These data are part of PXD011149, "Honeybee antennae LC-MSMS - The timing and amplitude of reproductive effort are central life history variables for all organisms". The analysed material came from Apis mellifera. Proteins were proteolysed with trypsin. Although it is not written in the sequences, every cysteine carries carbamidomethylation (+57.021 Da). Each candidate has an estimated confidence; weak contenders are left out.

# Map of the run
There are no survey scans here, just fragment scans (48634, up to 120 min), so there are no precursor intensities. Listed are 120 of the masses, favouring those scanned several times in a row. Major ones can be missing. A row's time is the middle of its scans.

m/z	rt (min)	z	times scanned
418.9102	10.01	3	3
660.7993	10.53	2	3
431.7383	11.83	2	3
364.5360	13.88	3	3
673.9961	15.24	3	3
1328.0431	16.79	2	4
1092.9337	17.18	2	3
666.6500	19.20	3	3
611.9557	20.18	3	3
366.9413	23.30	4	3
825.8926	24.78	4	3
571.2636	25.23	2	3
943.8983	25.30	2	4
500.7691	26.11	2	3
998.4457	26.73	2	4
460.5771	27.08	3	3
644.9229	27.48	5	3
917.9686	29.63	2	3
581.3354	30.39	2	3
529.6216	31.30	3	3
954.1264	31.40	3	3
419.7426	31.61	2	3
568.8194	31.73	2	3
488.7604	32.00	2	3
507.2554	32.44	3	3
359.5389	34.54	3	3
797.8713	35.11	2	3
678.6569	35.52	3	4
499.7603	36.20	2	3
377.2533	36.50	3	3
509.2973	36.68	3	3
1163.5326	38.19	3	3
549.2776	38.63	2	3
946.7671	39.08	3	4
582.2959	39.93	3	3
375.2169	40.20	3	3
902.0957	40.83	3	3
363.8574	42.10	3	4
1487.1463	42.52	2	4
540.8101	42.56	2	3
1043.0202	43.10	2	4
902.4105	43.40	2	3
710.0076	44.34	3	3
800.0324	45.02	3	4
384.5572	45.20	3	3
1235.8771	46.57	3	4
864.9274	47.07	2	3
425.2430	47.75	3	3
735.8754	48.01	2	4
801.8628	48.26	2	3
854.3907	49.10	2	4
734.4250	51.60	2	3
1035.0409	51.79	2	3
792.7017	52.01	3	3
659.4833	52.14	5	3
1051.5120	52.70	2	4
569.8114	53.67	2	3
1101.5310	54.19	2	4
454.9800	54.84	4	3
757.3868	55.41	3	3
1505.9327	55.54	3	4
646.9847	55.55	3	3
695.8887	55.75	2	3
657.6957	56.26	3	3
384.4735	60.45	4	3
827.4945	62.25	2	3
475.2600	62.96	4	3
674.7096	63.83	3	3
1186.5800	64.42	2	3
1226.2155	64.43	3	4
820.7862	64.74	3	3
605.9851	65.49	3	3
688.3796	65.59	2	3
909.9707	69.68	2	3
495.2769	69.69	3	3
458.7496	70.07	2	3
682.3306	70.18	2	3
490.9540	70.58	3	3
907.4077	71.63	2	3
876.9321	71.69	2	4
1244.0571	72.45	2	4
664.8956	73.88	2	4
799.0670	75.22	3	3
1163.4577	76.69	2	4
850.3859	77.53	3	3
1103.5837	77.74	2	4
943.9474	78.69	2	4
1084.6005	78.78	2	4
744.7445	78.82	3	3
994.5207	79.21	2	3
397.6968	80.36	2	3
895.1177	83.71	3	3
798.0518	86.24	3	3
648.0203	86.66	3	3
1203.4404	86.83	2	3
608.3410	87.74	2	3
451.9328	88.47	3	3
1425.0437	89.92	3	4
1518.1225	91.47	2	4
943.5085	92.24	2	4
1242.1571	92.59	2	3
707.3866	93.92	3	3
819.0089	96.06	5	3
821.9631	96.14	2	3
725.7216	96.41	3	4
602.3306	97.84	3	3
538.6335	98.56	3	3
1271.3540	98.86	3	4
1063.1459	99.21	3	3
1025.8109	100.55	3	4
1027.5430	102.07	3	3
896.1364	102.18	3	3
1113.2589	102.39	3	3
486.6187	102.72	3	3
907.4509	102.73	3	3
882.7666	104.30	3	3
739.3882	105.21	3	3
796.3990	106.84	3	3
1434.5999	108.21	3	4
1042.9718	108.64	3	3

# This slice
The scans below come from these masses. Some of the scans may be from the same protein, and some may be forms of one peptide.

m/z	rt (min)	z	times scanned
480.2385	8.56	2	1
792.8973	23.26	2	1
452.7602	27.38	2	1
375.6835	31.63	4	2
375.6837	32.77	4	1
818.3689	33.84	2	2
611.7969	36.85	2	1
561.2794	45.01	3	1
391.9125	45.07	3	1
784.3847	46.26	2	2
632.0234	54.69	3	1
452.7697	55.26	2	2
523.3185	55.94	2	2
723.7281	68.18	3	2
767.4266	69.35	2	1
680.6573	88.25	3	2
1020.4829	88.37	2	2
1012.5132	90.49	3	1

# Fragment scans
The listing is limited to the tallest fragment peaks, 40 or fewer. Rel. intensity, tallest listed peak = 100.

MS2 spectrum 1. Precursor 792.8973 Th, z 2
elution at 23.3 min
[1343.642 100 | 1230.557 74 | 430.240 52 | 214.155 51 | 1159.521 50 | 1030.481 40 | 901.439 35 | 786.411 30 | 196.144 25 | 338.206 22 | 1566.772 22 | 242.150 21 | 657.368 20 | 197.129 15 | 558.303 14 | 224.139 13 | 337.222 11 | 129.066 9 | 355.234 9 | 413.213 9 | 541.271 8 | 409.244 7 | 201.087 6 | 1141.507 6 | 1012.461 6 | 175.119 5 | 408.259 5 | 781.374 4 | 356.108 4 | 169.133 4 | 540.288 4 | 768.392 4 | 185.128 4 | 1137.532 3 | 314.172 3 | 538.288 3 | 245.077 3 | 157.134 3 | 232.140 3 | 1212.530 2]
Rank 1: QILAEEDEVQPTGR (prob. 99%)
Ions assigned:
mz,ion
175.119,y1
232.140,y2
430.240,y4
558.303,y5
657.368,y6
786.411,y7
901.439,y8
1030.481,y9
1159.521,y10
1230.557,y11
1343.642,y12
242.150,b2
355.234,b3
413.213,y4-NH3
540.288,y5-H2O
541.271,y5-NH3
768.392,y7-H2O
1012.461,y9-H2O
1141.507,y10-H2O
224.139,b2-H2O
337.222,b3-H2O
338.206,b3-NH3
408.259,b4-H2O
409.244,b4-NH3
538.288,b5-NH3
781.374,b7-H2O
1137.532,b10-H2O
214.155,a2
157.134,LA-CO internal
185.128,LA internal
201.087,AE internal
245.077,ED internal
314.172,LAE internal

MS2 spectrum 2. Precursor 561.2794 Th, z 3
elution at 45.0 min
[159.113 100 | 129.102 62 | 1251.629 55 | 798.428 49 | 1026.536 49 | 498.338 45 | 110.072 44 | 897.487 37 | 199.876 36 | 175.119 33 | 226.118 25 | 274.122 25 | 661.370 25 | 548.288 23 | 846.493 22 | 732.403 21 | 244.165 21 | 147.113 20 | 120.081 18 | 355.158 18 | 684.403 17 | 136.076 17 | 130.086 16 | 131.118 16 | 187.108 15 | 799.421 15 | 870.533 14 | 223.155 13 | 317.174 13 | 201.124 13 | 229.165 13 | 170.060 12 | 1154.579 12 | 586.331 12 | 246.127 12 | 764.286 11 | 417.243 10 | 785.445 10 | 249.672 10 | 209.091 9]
Rank 1: SVDEPQEVHIMLER (prob. 99%)
Ions assigned:
mz,ion
175.119,y1
417.243,y3
548.288,y4
661.370,y5
798.428,y6
897.487,y7
1026.536,y8
1154.579,y9
1251.629,y10
187.108,b2
159.113,a2
226.118,PQ internal
355.158,EPQ internal
110.072,imm. H

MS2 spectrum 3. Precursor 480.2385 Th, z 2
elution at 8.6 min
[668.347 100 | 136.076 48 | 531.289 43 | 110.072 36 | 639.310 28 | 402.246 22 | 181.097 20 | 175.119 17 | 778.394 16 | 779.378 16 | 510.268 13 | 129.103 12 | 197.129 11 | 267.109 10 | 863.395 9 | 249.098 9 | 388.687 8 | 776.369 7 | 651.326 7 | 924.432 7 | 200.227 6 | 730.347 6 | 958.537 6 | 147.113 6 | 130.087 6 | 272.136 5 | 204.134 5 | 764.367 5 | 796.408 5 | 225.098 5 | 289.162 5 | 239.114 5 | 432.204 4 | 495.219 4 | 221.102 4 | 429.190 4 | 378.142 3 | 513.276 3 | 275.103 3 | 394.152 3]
Rank 1: YQHEINR (prob. 99%)
Ions assigned:
mz,ion
175.119,y1
289.162,y2
402.246,y3
531.289,y4
668.347,y5
796.408,y6
429.190,b3
272.136,y2-NH3
513.276,y4-H2O
651.326,y5-NH3
778.394,y6-H2O
779.378,y6-NH3
275.103,b2-NH3
239.114,HE-CO internal
249.098,HE-H2O internal
267.109,HE internal
110.072,imm. H
136.076,imm. Y

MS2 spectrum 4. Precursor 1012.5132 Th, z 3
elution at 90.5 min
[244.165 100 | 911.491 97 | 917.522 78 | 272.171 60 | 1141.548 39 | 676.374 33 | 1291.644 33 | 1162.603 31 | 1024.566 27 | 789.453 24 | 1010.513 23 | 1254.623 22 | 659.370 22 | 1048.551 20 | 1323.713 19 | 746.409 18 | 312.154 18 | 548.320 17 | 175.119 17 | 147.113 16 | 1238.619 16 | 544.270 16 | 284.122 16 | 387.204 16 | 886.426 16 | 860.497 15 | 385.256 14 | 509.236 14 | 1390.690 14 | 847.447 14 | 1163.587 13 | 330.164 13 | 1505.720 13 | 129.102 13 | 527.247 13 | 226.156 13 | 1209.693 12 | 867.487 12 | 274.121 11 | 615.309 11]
Rank 1: GNISTAPLLSPQSDDTAIIMYTSGSTGIPK (prob. 90%)
Ions assigned:
mz,ion
147.113,y1
244.165,y2
659.370,y7
746.409,y8
847.447,y9
1010.513,y10
1141.548,y11
1254.623,y12
544.270,b6
867.487,b9
129.102,y1-H2O
226.156,y2-H2O
527.247,b6-NH3
1162.603,b12-NH3
Likely also present: CLIEALDAILPPTRPTDK, 2+, precursor 1012.05. Ions: b2 274.121, b3 387.204, b8 886.426, y8 911.491, y12 1323.713

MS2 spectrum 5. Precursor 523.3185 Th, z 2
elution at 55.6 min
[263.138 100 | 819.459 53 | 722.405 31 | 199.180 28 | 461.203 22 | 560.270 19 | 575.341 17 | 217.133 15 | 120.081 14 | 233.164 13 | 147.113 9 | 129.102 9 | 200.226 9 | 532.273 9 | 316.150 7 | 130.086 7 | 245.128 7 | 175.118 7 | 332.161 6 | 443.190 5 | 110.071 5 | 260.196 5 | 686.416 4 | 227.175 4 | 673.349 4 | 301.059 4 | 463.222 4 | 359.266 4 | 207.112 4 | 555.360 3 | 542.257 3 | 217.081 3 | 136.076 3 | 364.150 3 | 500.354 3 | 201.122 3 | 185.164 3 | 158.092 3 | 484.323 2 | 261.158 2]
Rank 1: LIPFSEVIK (prob. 99%)
Ions assigned:
mz,ion
147.113,y1
260.196,y2
359.266,y3
575.341,y5
722.405,y6
819.459,y7
227.175,b2
129.102,y1-H2O
130.086,y1-NH3
199.180,a2
316.150,SEV internal
332.161,PFS internal
364.150,FSE internal
461.203,PFSE internal
560.270,PFSEV internal
120.081,imm. F

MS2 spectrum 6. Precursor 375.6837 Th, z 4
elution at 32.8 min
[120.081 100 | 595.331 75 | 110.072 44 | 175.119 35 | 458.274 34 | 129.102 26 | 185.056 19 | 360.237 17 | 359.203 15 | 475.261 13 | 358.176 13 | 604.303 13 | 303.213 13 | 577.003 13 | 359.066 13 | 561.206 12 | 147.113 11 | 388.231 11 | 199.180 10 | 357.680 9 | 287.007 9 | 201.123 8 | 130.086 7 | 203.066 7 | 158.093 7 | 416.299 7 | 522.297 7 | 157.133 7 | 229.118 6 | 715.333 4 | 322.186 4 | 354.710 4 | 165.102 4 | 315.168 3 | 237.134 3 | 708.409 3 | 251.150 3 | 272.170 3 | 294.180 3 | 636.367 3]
Rank 1: TKEDFFQEDGKR (prob. 90%)
Ions assigned:
mz,ion
175.119,y1
303.213,y2
360.237,y3
475.261,y4
604.303,y5
158.093,y1-NH3
715.333,y6-NH3
357.680,y6-H2O^2
358.176,y6-NH3^2
120.081,imm. F
Likely also present: DDIAIHVSPR, 3+, precursor 374.87. Ions: y2 272.170, y3 359.203, y4 458.274, y5 595.331, y6 708.409

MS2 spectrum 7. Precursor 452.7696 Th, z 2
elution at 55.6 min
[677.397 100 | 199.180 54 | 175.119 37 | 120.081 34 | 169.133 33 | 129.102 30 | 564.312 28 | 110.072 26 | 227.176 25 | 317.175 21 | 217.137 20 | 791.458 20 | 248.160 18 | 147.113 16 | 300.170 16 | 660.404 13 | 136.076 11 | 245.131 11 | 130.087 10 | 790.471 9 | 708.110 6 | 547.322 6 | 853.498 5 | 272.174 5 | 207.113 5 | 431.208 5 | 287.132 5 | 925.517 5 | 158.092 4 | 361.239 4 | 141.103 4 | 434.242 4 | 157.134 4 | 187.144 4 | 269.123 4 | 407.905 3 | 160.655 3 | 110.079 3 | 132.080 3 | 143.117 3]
Rank 1: IMLWITK (prob. 99%)
Ions assigned:
mz,ion
147.113,y1
248.160,y2
361.239,y3
547.322,y4
660.404,y5
791.458,y6
245.131,b2
129.102,y1-H2O
130.087,y1-NH3
217.137,a2

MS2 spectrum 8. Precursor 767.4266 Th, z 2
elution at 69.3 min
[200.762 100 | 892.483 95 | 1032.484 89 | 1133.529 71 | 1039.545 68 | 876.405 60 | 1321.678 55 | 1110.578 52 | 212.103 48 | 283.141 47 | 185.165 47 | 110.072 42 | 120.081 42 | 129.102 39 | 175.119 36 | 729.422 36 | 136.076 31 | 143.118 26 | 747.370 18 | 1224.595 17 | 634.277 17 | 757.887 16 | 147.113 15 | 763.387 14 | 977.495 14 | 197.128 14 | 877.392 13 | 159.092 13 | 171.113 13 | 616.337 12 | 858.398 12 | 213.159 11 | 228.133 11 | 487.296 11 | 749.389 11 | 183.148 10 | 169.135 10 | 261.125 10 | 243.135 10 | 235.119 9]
Rank 1: IVPNAFYLEQIAR (prob. 99%)
Ions assigned:
mz,ion
175.119,y1
487.296,y4
616.337,y5
729.422,y6
892.483,y7
1039.545,y8
1110.578,y9
1321.678,y11
213.159,b2
185.165,a2
283.141,PNA internal
120.081,imm. F
136.076,imm. Y

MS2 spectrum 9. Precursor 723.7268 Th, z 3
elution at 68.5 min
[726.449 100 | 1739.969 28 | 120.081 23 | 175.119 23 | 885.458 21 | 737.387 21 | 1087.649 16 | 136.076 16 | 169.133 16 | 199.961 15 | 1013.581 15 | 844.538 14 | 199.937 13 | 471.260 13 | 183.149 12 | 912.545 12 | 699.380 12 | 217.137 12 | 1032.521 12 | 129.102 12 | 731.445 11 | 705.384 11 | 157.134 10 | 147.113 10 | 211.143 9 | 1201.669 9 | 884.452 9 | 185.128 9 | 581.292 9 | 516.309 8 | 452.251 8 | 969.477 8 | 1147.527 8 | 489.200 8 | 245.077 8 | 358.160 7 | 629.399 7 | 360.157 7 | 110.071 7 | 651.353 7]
Rank 1: GDASVLRPTCVTSVPLILDR (prob. 90%)
Ions assigned:
mz,ion
175.119,y1
516.309,y4
629.399,y5
726.449,y6
912.545,y8
1013.581,y9
1739.969,y15
699.380,b7

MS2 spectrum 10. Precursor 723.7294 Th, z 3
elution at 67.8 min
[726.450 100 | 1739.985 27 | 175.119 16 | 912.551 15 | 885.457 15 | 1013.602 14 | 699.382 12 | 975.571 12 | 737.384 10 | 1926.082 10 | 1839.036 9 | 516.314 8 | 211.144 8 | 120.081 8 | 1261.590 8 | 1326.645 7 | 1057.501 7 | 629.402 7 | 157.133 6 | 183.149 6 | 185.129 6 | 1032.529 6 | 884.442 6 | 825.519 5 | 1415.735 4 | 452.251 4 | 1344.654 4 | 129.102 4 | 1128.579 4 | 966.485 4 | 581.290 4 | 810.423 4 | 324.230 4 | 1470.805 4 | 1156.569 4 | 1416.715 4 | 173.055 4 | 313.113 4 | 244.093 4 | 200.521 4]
Same precursor as scan 9. Recurring here: that scan's b7, y1, y4, y5, y6, y8, y9 and y15.
Rank 1: GDASVLRPTCVTSVPLILDR (prob. 99%)
Ions assigned:
mz,ion
175.119,y1
516.314,y4
629.402,y5
726.450,y6
825.519,y7
912.551,y8
1013.602,y9
1470.805,y13
1739.985,y15
1839.036,y16
1926.082,y17
173.055,b2
244.093,b3
699.382,b7
1057.501,b10
1156.569,b11
1344.654,b13
313.113,b4-H2O
1326.645,b13-H2O
1128.579,a11
183.149,PL-CO internal
211.144,PL internal
324.230,PLI internal

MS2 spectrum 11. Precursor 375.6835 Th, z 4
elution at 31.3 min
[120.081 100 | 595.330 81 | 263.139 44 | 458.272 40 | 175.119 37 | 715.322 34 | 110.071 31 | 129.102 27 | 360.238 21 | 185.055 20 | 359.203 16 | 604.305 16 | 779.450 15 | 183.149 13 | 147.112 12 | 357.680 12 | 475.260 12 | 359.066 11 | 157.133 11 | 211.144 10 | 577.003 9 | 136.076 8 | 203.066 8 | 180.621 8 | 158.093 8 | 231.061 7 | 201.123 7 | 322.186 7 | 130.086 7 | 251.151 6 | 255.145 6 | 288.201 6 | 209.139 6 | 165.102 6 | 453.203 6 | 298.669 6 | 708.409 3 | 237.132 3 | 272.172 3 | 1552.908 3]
The same precursor as scan 6. Recurring here: scan 6's y1, y3, y4 and y5.
Rank 1: TKEDFFQEDGKR (prob. 90%)
Ions assigned:
mz,ion
175.119,y1
360.238,y3
180.621,y3^2
475.260,y4
604.305,y5
158.093,y1-NH3
357.680,y6-H2O^2
120.081,imm. F
Likely also present: DDIAIHVSPR, 3+, precursor 374.87. Ions: b2 231.061, y2 272.172, y3 359.203, y4 458.272, y5 595.330, y7 779.450

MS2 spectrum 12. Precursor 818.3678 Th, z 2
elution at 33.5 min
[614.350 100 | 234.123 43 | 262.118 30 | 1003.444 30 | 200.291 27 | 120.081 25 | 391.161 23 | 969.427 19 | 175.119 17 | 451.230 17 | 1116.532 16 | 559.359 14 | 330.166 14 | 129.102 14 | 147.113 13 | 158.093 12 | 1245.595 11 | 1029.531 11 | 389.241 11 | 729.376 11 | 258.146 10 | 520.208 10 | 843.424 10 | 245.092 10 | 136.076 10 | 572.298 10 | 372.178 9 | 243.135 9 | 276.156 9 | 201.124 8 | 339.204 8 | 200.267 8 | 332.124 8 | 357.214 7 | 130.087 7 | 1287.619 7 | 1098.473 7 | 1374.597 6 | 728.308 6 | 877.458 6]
Rank 1: NFEELCNDPQIEK (prob. 99%)
Ions assigned:
mz,ion
147.113,y1
276.156,y2
389.241,y3
614.350,y5
729.376,y6
843.424,y7
1003.444,y8
1116.532,y9
1245.595,y10
1374.597,y11
262.118,b2
391.161,b3
520.208,b4
129.102,y1-H2O
130.087,y1-NH3
258.146,y2-H2O
245.092,b2-NH3
234.123,a2
243.135,EL internal
339.204,PQI internal
372.178,EEL internal
120.081,imm. F

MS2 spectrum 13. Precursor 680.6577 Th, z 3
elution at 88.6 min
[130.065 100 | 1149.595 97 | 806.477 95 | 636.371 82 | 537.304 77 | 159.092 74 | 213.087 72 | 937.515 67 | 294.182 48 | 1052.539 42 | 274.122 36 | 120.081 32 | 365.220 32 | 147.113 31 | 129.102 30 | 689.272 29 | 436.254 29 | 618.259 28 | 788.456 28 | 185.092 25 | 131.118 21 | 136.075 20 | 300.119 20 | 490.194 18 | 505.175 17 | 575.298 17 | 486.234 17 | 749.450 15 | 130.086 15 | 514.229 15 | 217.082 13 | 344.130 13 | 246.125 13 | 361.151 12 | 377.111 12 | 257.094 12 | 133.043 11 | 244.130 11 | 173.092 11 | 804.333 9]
Rank 1: LCSEQWSPDMGLVTAAFK (prob. 99%)
Ions assigned:
mz,ion
147.113,y1
294.182,y2
365.220,y3
436.254,y4
537.304,y5
636.371,y6
749.450,y7
806.477,y8
937.515,y9
1052.539,y10
1149.595,y11
575.298,y11^2
274.122,b2
361.151,b3
490.194,b4
618.259,b5
804.333,b6
129.102,y1-H2O
130.086,y1-NH3
788.456,y8-H2O
246.125,a2
173.092,TA internal
185.092,SP internal
213.087,PD internal
217.082,SE internal
244.130,TAA internal
300.119,SPD internal
344.130,PDM internal
377.111,CSE internal
514.229,PDMGL internal
120.081,imm. F
133.043,imm. C(cam)
159.092,imm. W

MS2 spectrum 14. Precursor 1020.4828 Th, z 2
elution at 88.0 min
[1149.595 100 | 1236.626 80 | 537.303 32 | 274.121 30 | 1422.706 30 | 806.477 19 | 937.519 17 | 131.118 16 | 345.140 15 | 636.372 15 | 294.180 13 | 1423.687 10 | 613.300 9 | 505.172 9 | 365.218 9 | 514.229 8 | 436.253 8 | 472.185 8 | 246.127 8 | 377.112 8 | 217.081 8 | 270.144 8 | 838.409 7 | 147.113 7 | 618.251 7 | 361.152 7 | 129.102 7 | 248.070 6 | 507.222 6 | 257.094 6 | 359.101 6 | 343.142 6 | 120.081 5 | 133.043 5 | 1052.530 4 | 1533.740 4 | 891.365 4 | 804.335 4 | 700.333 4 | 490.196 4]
Same neutral mass as scan 13, in a different charge state. The peaks in common include scan 13's y3, y4, y5, y6, y8, y9, y10 and y11.
Rank 1: LCSEQWSPDMGLVTAAFK (prob. 99%)
Ions assigned:
mz,ion
147.113,y1
294.180,y2
365.218,y3
436.253,y4
537.303,y5
636.372,y6
806.477,y8
937.519,y9
1052.530,y10
1149.595,y11
1236.626,y12
1422.706,y13
274.121,b2
361.152,b3
490.196,b4
618.251,b5
804.335,b6
891.365,b7
129.102,y1-H2O
1533.740,y14-NH3
343.142,b3-H2O
472.185,b4-H2O
246.127,a2
217.081,SE internal
248.070,CS internal
345.140,SEQ internal
359.101,CSE-H2O internal
377.112,CSE internal
505.172,CSEQ internal
514.229,PDMGL internal
613.300,PDMGLV internal
120.081,imm. F
133.043,imm. C(cam)

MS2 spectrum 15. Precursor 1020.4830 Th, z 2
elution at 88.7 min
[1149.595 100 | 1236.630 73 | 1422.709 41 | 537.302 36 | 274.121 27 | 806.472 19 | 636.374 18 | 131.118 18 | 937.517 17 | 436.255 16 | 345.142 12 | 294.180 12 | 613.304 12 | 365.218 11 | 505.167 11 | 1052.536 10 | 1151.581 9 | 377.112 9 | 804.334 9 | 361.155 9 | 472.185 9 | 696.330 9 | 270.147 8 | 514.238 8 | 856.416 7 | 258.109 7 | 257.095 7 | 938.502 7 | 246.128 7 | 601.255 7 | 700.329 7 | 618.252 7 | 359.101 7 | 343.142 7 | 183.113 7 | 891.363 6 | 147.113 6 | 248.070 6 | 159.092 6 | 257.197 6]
Same neutral mass as scan 13, in a different charge state and at about the same time. Shared peaks include scan 13's y3, y4, y5, y6, y8, y9, y10 and y11.
Rank 1: LCSEQWSPDMGLVTAAFK (prob. 99%)
Ions assigned:
mz,ion
147.113,y1
294.180,y2
365.218,y3
436.255,y4
537.302,y5
636.374,y6
806.472,y8
937.517,y9
1052.536,y10
1149.595,y11
1236.630,y12
1422.709,y13
274.121,b2
361.155,b3
618.252,b5
804.334,b6
891.363,b7
343.142,b3-H2O
472.185,b4-H2O
246.128,a2
248.070,CS internal
258.109,EQ internal
345.142,SEQ internal
359.101,CSE-H2O internal
377.112,CSE internal
505.167,CSEQ internal
613.304,PDMGLV internal
159.092,imm. W

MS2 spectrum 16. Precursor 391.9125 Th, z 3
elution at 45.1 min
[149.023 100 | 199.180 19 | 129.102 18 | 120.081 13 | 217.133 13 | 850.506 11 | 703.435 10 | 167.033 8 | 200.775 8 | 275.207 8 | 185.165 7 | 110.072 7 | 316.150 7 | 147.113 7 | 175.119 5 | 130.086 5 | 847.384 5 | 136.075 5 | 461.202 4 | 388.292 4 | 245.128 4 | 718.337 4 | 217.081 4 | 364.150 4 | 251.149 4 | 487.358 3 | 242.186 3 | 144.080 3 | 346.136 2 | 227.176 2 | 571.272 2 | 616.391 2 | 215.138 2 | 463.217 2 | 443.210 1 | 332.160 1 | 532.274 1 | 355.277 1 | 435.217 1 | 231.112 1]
Compared with scan 5, the neutral mass is about 128.09 Da heavier. Recurring here: scan 5's b2 and y1. Shifted by that mass: scan 5's y2 to 388.292 (y3 here), y3 to 487.358 (y4 here), y5 to 703.435 (y6 here), y6 to 850.506 (y7 here).
Rank 1: LIPFSEVIKK (prob. 99%)
Ions assigned:
mz,ion
147.113,y1
275.207,y2
388.292,y3
487.358,y4
616.391,y5
703.435,y6
850.506,y7
227.176,b2
129.102,y1-H2O
130.086,y1-NH3
199.180,a2
316.150,SEV internal
332.160,PFS internal
364.150,FSE internal
461.202,PFSE internal
463.217,FSEV internal
120.081,imm. F

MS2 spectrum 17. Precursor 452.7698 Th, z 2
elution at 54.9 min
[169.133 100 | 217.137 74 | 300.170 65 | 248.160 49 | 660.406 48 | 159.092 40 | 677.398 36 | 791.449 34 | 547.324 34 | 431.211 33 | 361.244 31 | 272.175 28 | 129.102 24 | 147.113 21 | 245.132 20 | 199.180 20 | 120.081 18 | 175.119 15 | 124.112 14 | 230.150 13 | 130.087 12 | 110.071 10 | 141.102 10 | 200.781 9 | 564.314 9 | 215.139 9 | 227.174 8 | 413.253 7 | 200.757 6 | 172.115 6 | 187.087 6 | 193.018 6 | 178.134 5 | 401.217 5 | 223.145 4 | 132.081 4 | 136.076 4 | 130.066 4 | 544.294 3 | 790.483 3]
The same precursor as scan 7. Shared peaks include scan 7's b2, y1, y2, y3, y4, y5 and y6.
Rank 1: IMLWITK (prob. 99%)
Ions assigned:
mz,ion
147.113,y1
248.160,y2
361.244,y3
547.324,y4
660.406,y5
791.449,y6
245.132,b2
544.294,b4
129.102,y1-H2O
130.087,y1-NH3
230.150,y2-H2O
217.137,a2
215.139,IT internal
272.175,LW-CO internal
300.170,LW internal
401.217,WIT internal
413.253,LWI internal
431.211,MLW internal
159.092,imm. W

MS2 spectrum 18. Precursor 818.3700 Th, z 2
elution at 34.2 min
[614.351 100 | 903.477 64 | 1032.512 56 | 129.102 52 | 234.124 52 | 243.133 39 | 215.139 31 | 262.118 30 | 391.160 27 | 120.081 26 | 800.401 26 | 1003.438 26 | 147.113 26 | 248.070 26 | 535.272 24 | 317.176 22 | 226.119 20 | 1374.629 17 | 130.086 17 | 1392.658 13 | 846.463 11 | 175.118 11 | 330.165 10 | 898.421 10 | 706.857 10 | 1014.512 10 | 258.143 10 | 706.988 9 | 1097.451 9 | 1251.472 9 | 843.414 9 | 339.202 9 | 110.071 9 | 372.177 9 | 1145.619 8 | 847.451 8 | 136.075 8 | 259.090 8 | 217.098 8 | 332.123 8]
The same precursor as scan 12. The peaks in common include scan 12's b2, b3, y1, y5, y7 and y8.
Rank 1: NFEELCNDPQIEK (prob. 99%)
Ions assigned:
mz,ion
147.113,y1
614.351,y5
843.414,y7
1003.438,y8
1374.629,y11
262.118,b2
391.160,b3
129.102,y1-H2O
130.086,y1-NH3
258.143,y2-H2O
234.124,a2
339.202,PQI internal
372.177,EEL internal
120.081,imm. F

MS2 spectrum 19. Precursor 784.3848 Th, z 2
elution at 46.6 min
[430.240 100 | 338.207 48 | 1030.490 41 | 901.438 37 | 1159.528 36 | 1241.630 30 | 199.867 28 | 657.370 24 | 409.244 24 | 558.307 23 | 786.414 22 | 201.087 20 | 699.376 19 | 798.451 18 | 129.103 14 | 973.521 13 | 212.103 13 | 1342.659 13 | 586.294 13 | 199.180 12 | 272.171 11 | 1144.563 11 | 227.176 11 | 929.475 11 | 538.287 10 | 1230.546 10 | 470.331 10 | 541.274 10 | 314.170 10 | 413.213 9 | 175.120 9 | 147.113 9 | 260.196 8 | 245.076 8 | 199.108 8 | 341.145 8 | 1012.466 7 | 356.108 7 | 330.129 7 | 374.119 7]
Against scan 1, the neutral mass is about 17.02 Da lighter. The peaks in common include that scan's y4, y5, y6, y7, y8, y9, y10 and y11. Moved by the same mass: that scan's b3 to 338.207.
Rank 1: (pyro)-QILAEEDEVQPTGR (prob. 99%)
Ions assigned:
mz,ion
175.120,y1
430.240,y4
558.307,y5
657.370,y6
786.414,y7
901.438,y8
1030.490,y9
1159.528,y10
1230.546,y11
338.207,b3
409.244,b4
538.287,b5
413.213,y4-NH3
541.274,y5-NH3
1012.466,y9-H2O
199.108,PT internal
201.087,AE internal
245.076,ED internal
314.170,LAE internal
330.129,AEE internal
356.108,EED-H2O internal
374.119,EED internal
Likely also present: LITPNTMVLGQEPR, 2+, precursor 784.93. Ions: b2 227.176, y2 272.171, y5 586.294, y6 699.376, y7 798.451, y11 1241.630

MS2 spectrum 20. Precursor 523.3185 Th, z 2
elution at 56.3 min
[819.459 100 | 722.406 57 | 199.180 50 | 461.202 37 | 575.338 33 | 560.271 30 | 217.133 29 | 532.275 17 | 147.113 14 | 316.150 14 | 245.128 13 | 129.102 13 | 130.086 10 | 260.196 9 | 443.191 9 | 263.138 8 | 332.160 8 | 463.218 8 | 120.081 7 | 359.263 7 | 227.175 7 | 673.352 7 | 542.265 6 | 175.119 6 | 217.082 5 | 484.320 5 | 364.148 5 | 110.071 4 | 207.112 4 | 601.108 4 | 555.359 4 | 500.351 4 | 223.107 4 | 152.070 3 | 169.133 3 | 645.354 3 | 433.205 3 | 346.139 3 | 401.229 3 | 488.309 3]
Same precursor as scan 5. Recurring here: that scan's b2, y1, y2, y3, y5, y6 and y7.
Rank 1: LIPFSEVIK (prob. 99%)
Ions assigned:
mz,ion
147.113,y1
260.196,y2
359.263,y3
488.309,y4
575.338,y5
722.406,y6
819.459,y7
227.175,b2
129.102,y1-H2O
130.086,y1-NH3
401.229,y7-H2O^2
199.180,a2
217.082,SE internal
217.133,PF-CO internal
245.128,PF internal
316.150,SEV internal
332.160,PFS internal
346.139,FSE-H2O internal
364.148,FSE internal
461.202,PFSE internal
463.218,FSEV internal
560.271,PFSEV internal
673.352,PFSEVI internal
120.081,imm. F

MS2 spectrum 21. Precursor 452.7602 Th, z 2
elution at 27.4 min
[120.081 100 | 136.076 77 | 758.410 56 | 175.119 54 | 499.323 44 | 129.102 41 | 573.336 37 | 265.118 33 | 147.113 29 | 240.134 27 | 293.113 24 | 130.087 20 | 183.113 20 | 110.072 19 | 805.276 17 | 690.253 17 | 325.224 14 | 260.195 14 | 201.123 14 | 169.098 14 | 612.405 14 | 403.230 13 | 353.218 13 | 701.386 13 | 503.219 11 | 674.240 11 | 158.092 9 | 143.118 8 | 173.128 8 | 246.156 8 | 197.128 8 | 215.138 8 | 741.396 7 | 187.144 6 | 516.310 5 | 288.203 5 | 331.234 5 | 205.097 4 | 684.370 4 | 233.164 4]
Rank 1: YEIPAAIK (prob. 98%)
Ions assigned:
mz,ion
147.113,y1
260.195,y2
331.234,y3
499.323,y5
612.405,y6
293.113,b2
758.410,b7
129.102,y1-H2O
130.087,y1-NH3
265.118,a2
240.134,PAA internal
353.218,IPAA internal
136.076,imm. Y

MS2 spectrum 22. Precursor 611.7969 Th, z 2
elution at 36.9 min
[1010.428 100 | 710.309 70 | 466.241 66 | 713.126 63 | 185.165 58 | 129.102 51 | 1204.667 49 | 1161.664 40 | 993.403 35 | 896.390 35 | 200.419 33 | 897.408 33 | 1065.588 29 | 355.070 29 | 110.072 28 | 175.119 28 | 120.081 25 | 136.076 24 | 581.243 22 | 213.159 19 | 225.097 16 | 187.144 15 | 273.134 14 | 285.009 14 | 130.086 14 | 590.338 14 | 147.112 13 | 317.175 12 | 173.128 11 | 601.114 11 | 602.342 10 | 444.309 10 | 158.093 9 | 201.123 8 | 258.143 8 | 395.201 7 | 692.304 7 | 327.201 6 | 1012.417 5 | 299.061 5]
Rank 1: LVNWEDAGYR (prob. 99%)
Ions assigned:
mz,ion
175.119,y1
395.201,y3
466.241,y4
710.309,y6
896.390,y7
1010.428,y8
213.159,b2
327.201,b3
158.093,y1-NH3
692.304,y6-H2O
993.403,y8-NH3
185.165,a2
136.076,imm. Y

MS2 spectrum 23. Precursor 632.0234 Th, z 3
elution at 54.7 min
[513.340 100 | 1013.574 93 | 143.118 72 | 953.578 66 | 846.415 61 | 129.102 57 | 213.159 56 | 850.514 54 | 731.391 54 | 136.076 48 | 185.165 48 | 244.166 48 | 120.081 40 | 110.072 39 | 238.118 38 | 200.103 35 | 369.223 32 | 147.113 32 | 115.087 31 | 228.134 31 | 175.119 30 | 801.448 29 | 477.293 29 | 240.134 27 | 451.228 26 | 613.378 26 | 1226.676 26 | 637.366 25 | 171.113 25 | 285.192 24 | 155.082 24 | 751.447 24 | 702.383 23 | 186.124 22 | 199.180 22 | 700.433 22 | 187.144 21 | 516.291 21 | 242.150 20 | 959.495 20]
Rank 1: AAGIQNINVYSLHPGIVK (prob. 90%)
Ions assigned:
mz,ion
147.113,y1
513.340,y5
850.514,y8
1013.574,y9
1226.676,y11
200.103,b3
129.102,y1-H2O
115.087,a2
242.150,AGI internal
110.072,imm. H
136.076,imm. Y

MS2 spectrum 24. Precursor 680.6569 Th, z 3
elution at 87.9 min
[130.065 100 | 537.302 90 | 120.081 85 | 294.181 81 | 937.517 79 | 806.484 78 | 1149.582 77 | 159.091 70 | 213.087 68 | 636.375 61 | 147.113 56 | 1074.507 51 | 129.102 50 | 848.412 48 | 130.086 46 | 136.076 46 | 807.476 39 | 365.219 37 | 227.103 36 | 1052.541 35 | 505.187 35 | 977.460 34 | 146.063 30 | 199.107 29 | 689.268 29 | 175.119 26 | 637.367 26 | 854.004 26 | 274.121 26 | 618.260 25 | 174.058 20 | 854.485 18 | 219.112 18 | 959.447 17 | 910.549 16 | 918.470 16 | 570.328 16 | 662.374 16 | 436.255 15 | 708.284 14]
Same neutral mass as scan 14, in a different charge state and at about the same time. The peaks in common include scan 14's y3, y4, y5, y6, y8, y9, y10 and y11.
Rank 1: LCSEQWSPDMGLVTAAFK (prob. 99%)
Ions assigned:
mz,ion
147.113,y1
294.181,y2
365.219,y3
436.255,y4
537.302,y5
636.375,y6
806.484,y8
937.517,y9
1052.541,y10
1149.582,y11
274.121,b2
618.260,b5
129.102,y1-H2O
130.086,y1-NH3
213.087,PD internal
219.112,AF internal
120.081,imm. F
159.091,imm. W

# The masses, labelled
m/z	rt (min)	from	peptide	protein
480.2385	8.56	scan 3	YQHEINR	long-chain-fatty-acid--CoA ligase (A0A7M7GPZ1)
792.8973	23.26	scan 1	QILAEEDEVQPTGR	long-chain-fatty-acid--CoA ligase (A0A7M7GPZ1)
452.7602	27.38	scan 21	YEIPAAIK	long-chain-fatty-acid--CoA ligase (A0A7M7GPZ1)
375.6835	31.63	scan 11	TKEDFFQEDGKR	long-chain-fatty-acid--CoA ligase (A0A7M7GPZ1)
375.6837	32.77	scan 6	TKEDFFQEDGKR	long-chain-fatty-acid--CoA ligase (A0A7M7GPZ1)
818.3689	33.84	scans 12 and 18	NFEELCNDPQIEK	long-chain-fatty-acid--CoA ligase (A0A7M7GPZ1)
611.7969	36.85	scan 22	LVNWEDAGYR	long-chain-fatty-acid--CoA ligase (A0A7M7GPZ1)
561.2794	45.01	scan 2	SVDEPQEVHIMLER	long-chain-fatty-acid--CoA ligase (A0A7M7GPZ1)
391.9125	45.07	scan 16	LIPFSEVIKK	long-chain-fatty-acid--CoA ligase (A0A7M7GPZ1)
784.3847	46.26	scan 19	(pyro)-QILAEEDEVQPTGR	long-chain-fatty-acid--CoA ligase (A0A7M7GPZ1)
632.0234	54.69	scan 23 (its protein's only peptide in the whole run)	AAGIQNINVYSLHPGIVK	Retinol dehydrogenase 12 (A0A7M7R8T9) (rests on one peptide)
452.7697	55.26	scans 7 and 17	IMLWITK	long-chain-fatty-acid--CoA ligase (A0A7M7GPZ1)
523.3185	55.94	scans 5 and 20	LIPFSEVIK	long-chain-fatty-acid--CoA ligase (A0A7M7GPZ1)
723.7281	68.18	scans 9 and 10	GDASVLRPTCVTSVPLILDR	long-chain-fatty-acid--CoA ligase (A0A7M7GPZ1)
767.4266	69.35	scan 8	IVPNAFYLEQIAR	long-chain-fatty-acid--CoA ligase (A0A7M7GPZ1)
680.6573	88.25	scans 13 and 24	LCSEQWSPDMGLVTAAFK	long-chain-fatty-acid--CoA ligase (A0A7M7GPZ1)
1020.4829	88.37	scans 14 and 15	LCSEQWSPDMGLVTAAFK	long-chain-fatty-acid--CoA ligase (A0A7M7GPZ1)
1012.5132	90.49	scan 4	GNISTAPLLSPQSDDTAIIMYTSGSTGIPK	long-chain-fatty-acid--CoA ligase (A0A7M7GPZ1)

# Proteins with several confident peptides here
- Scans 1, 2, 3, 4, 5, 6, 7, 8, 9, 10, 11, 12, 13, 14, 15, 16, 17, 18, 19, 20, 21, 22 and 24: 14 peptides of long-chain-fatty-acid--CoA ligase (409515, A0A7M7GPZ1). These scans cover residues 68-81, 90-96, 108-121, 253-292, 366-385, 504-513, 542-553, 620-632, 640-652, 670-695 and 705-711 of its 715 residues.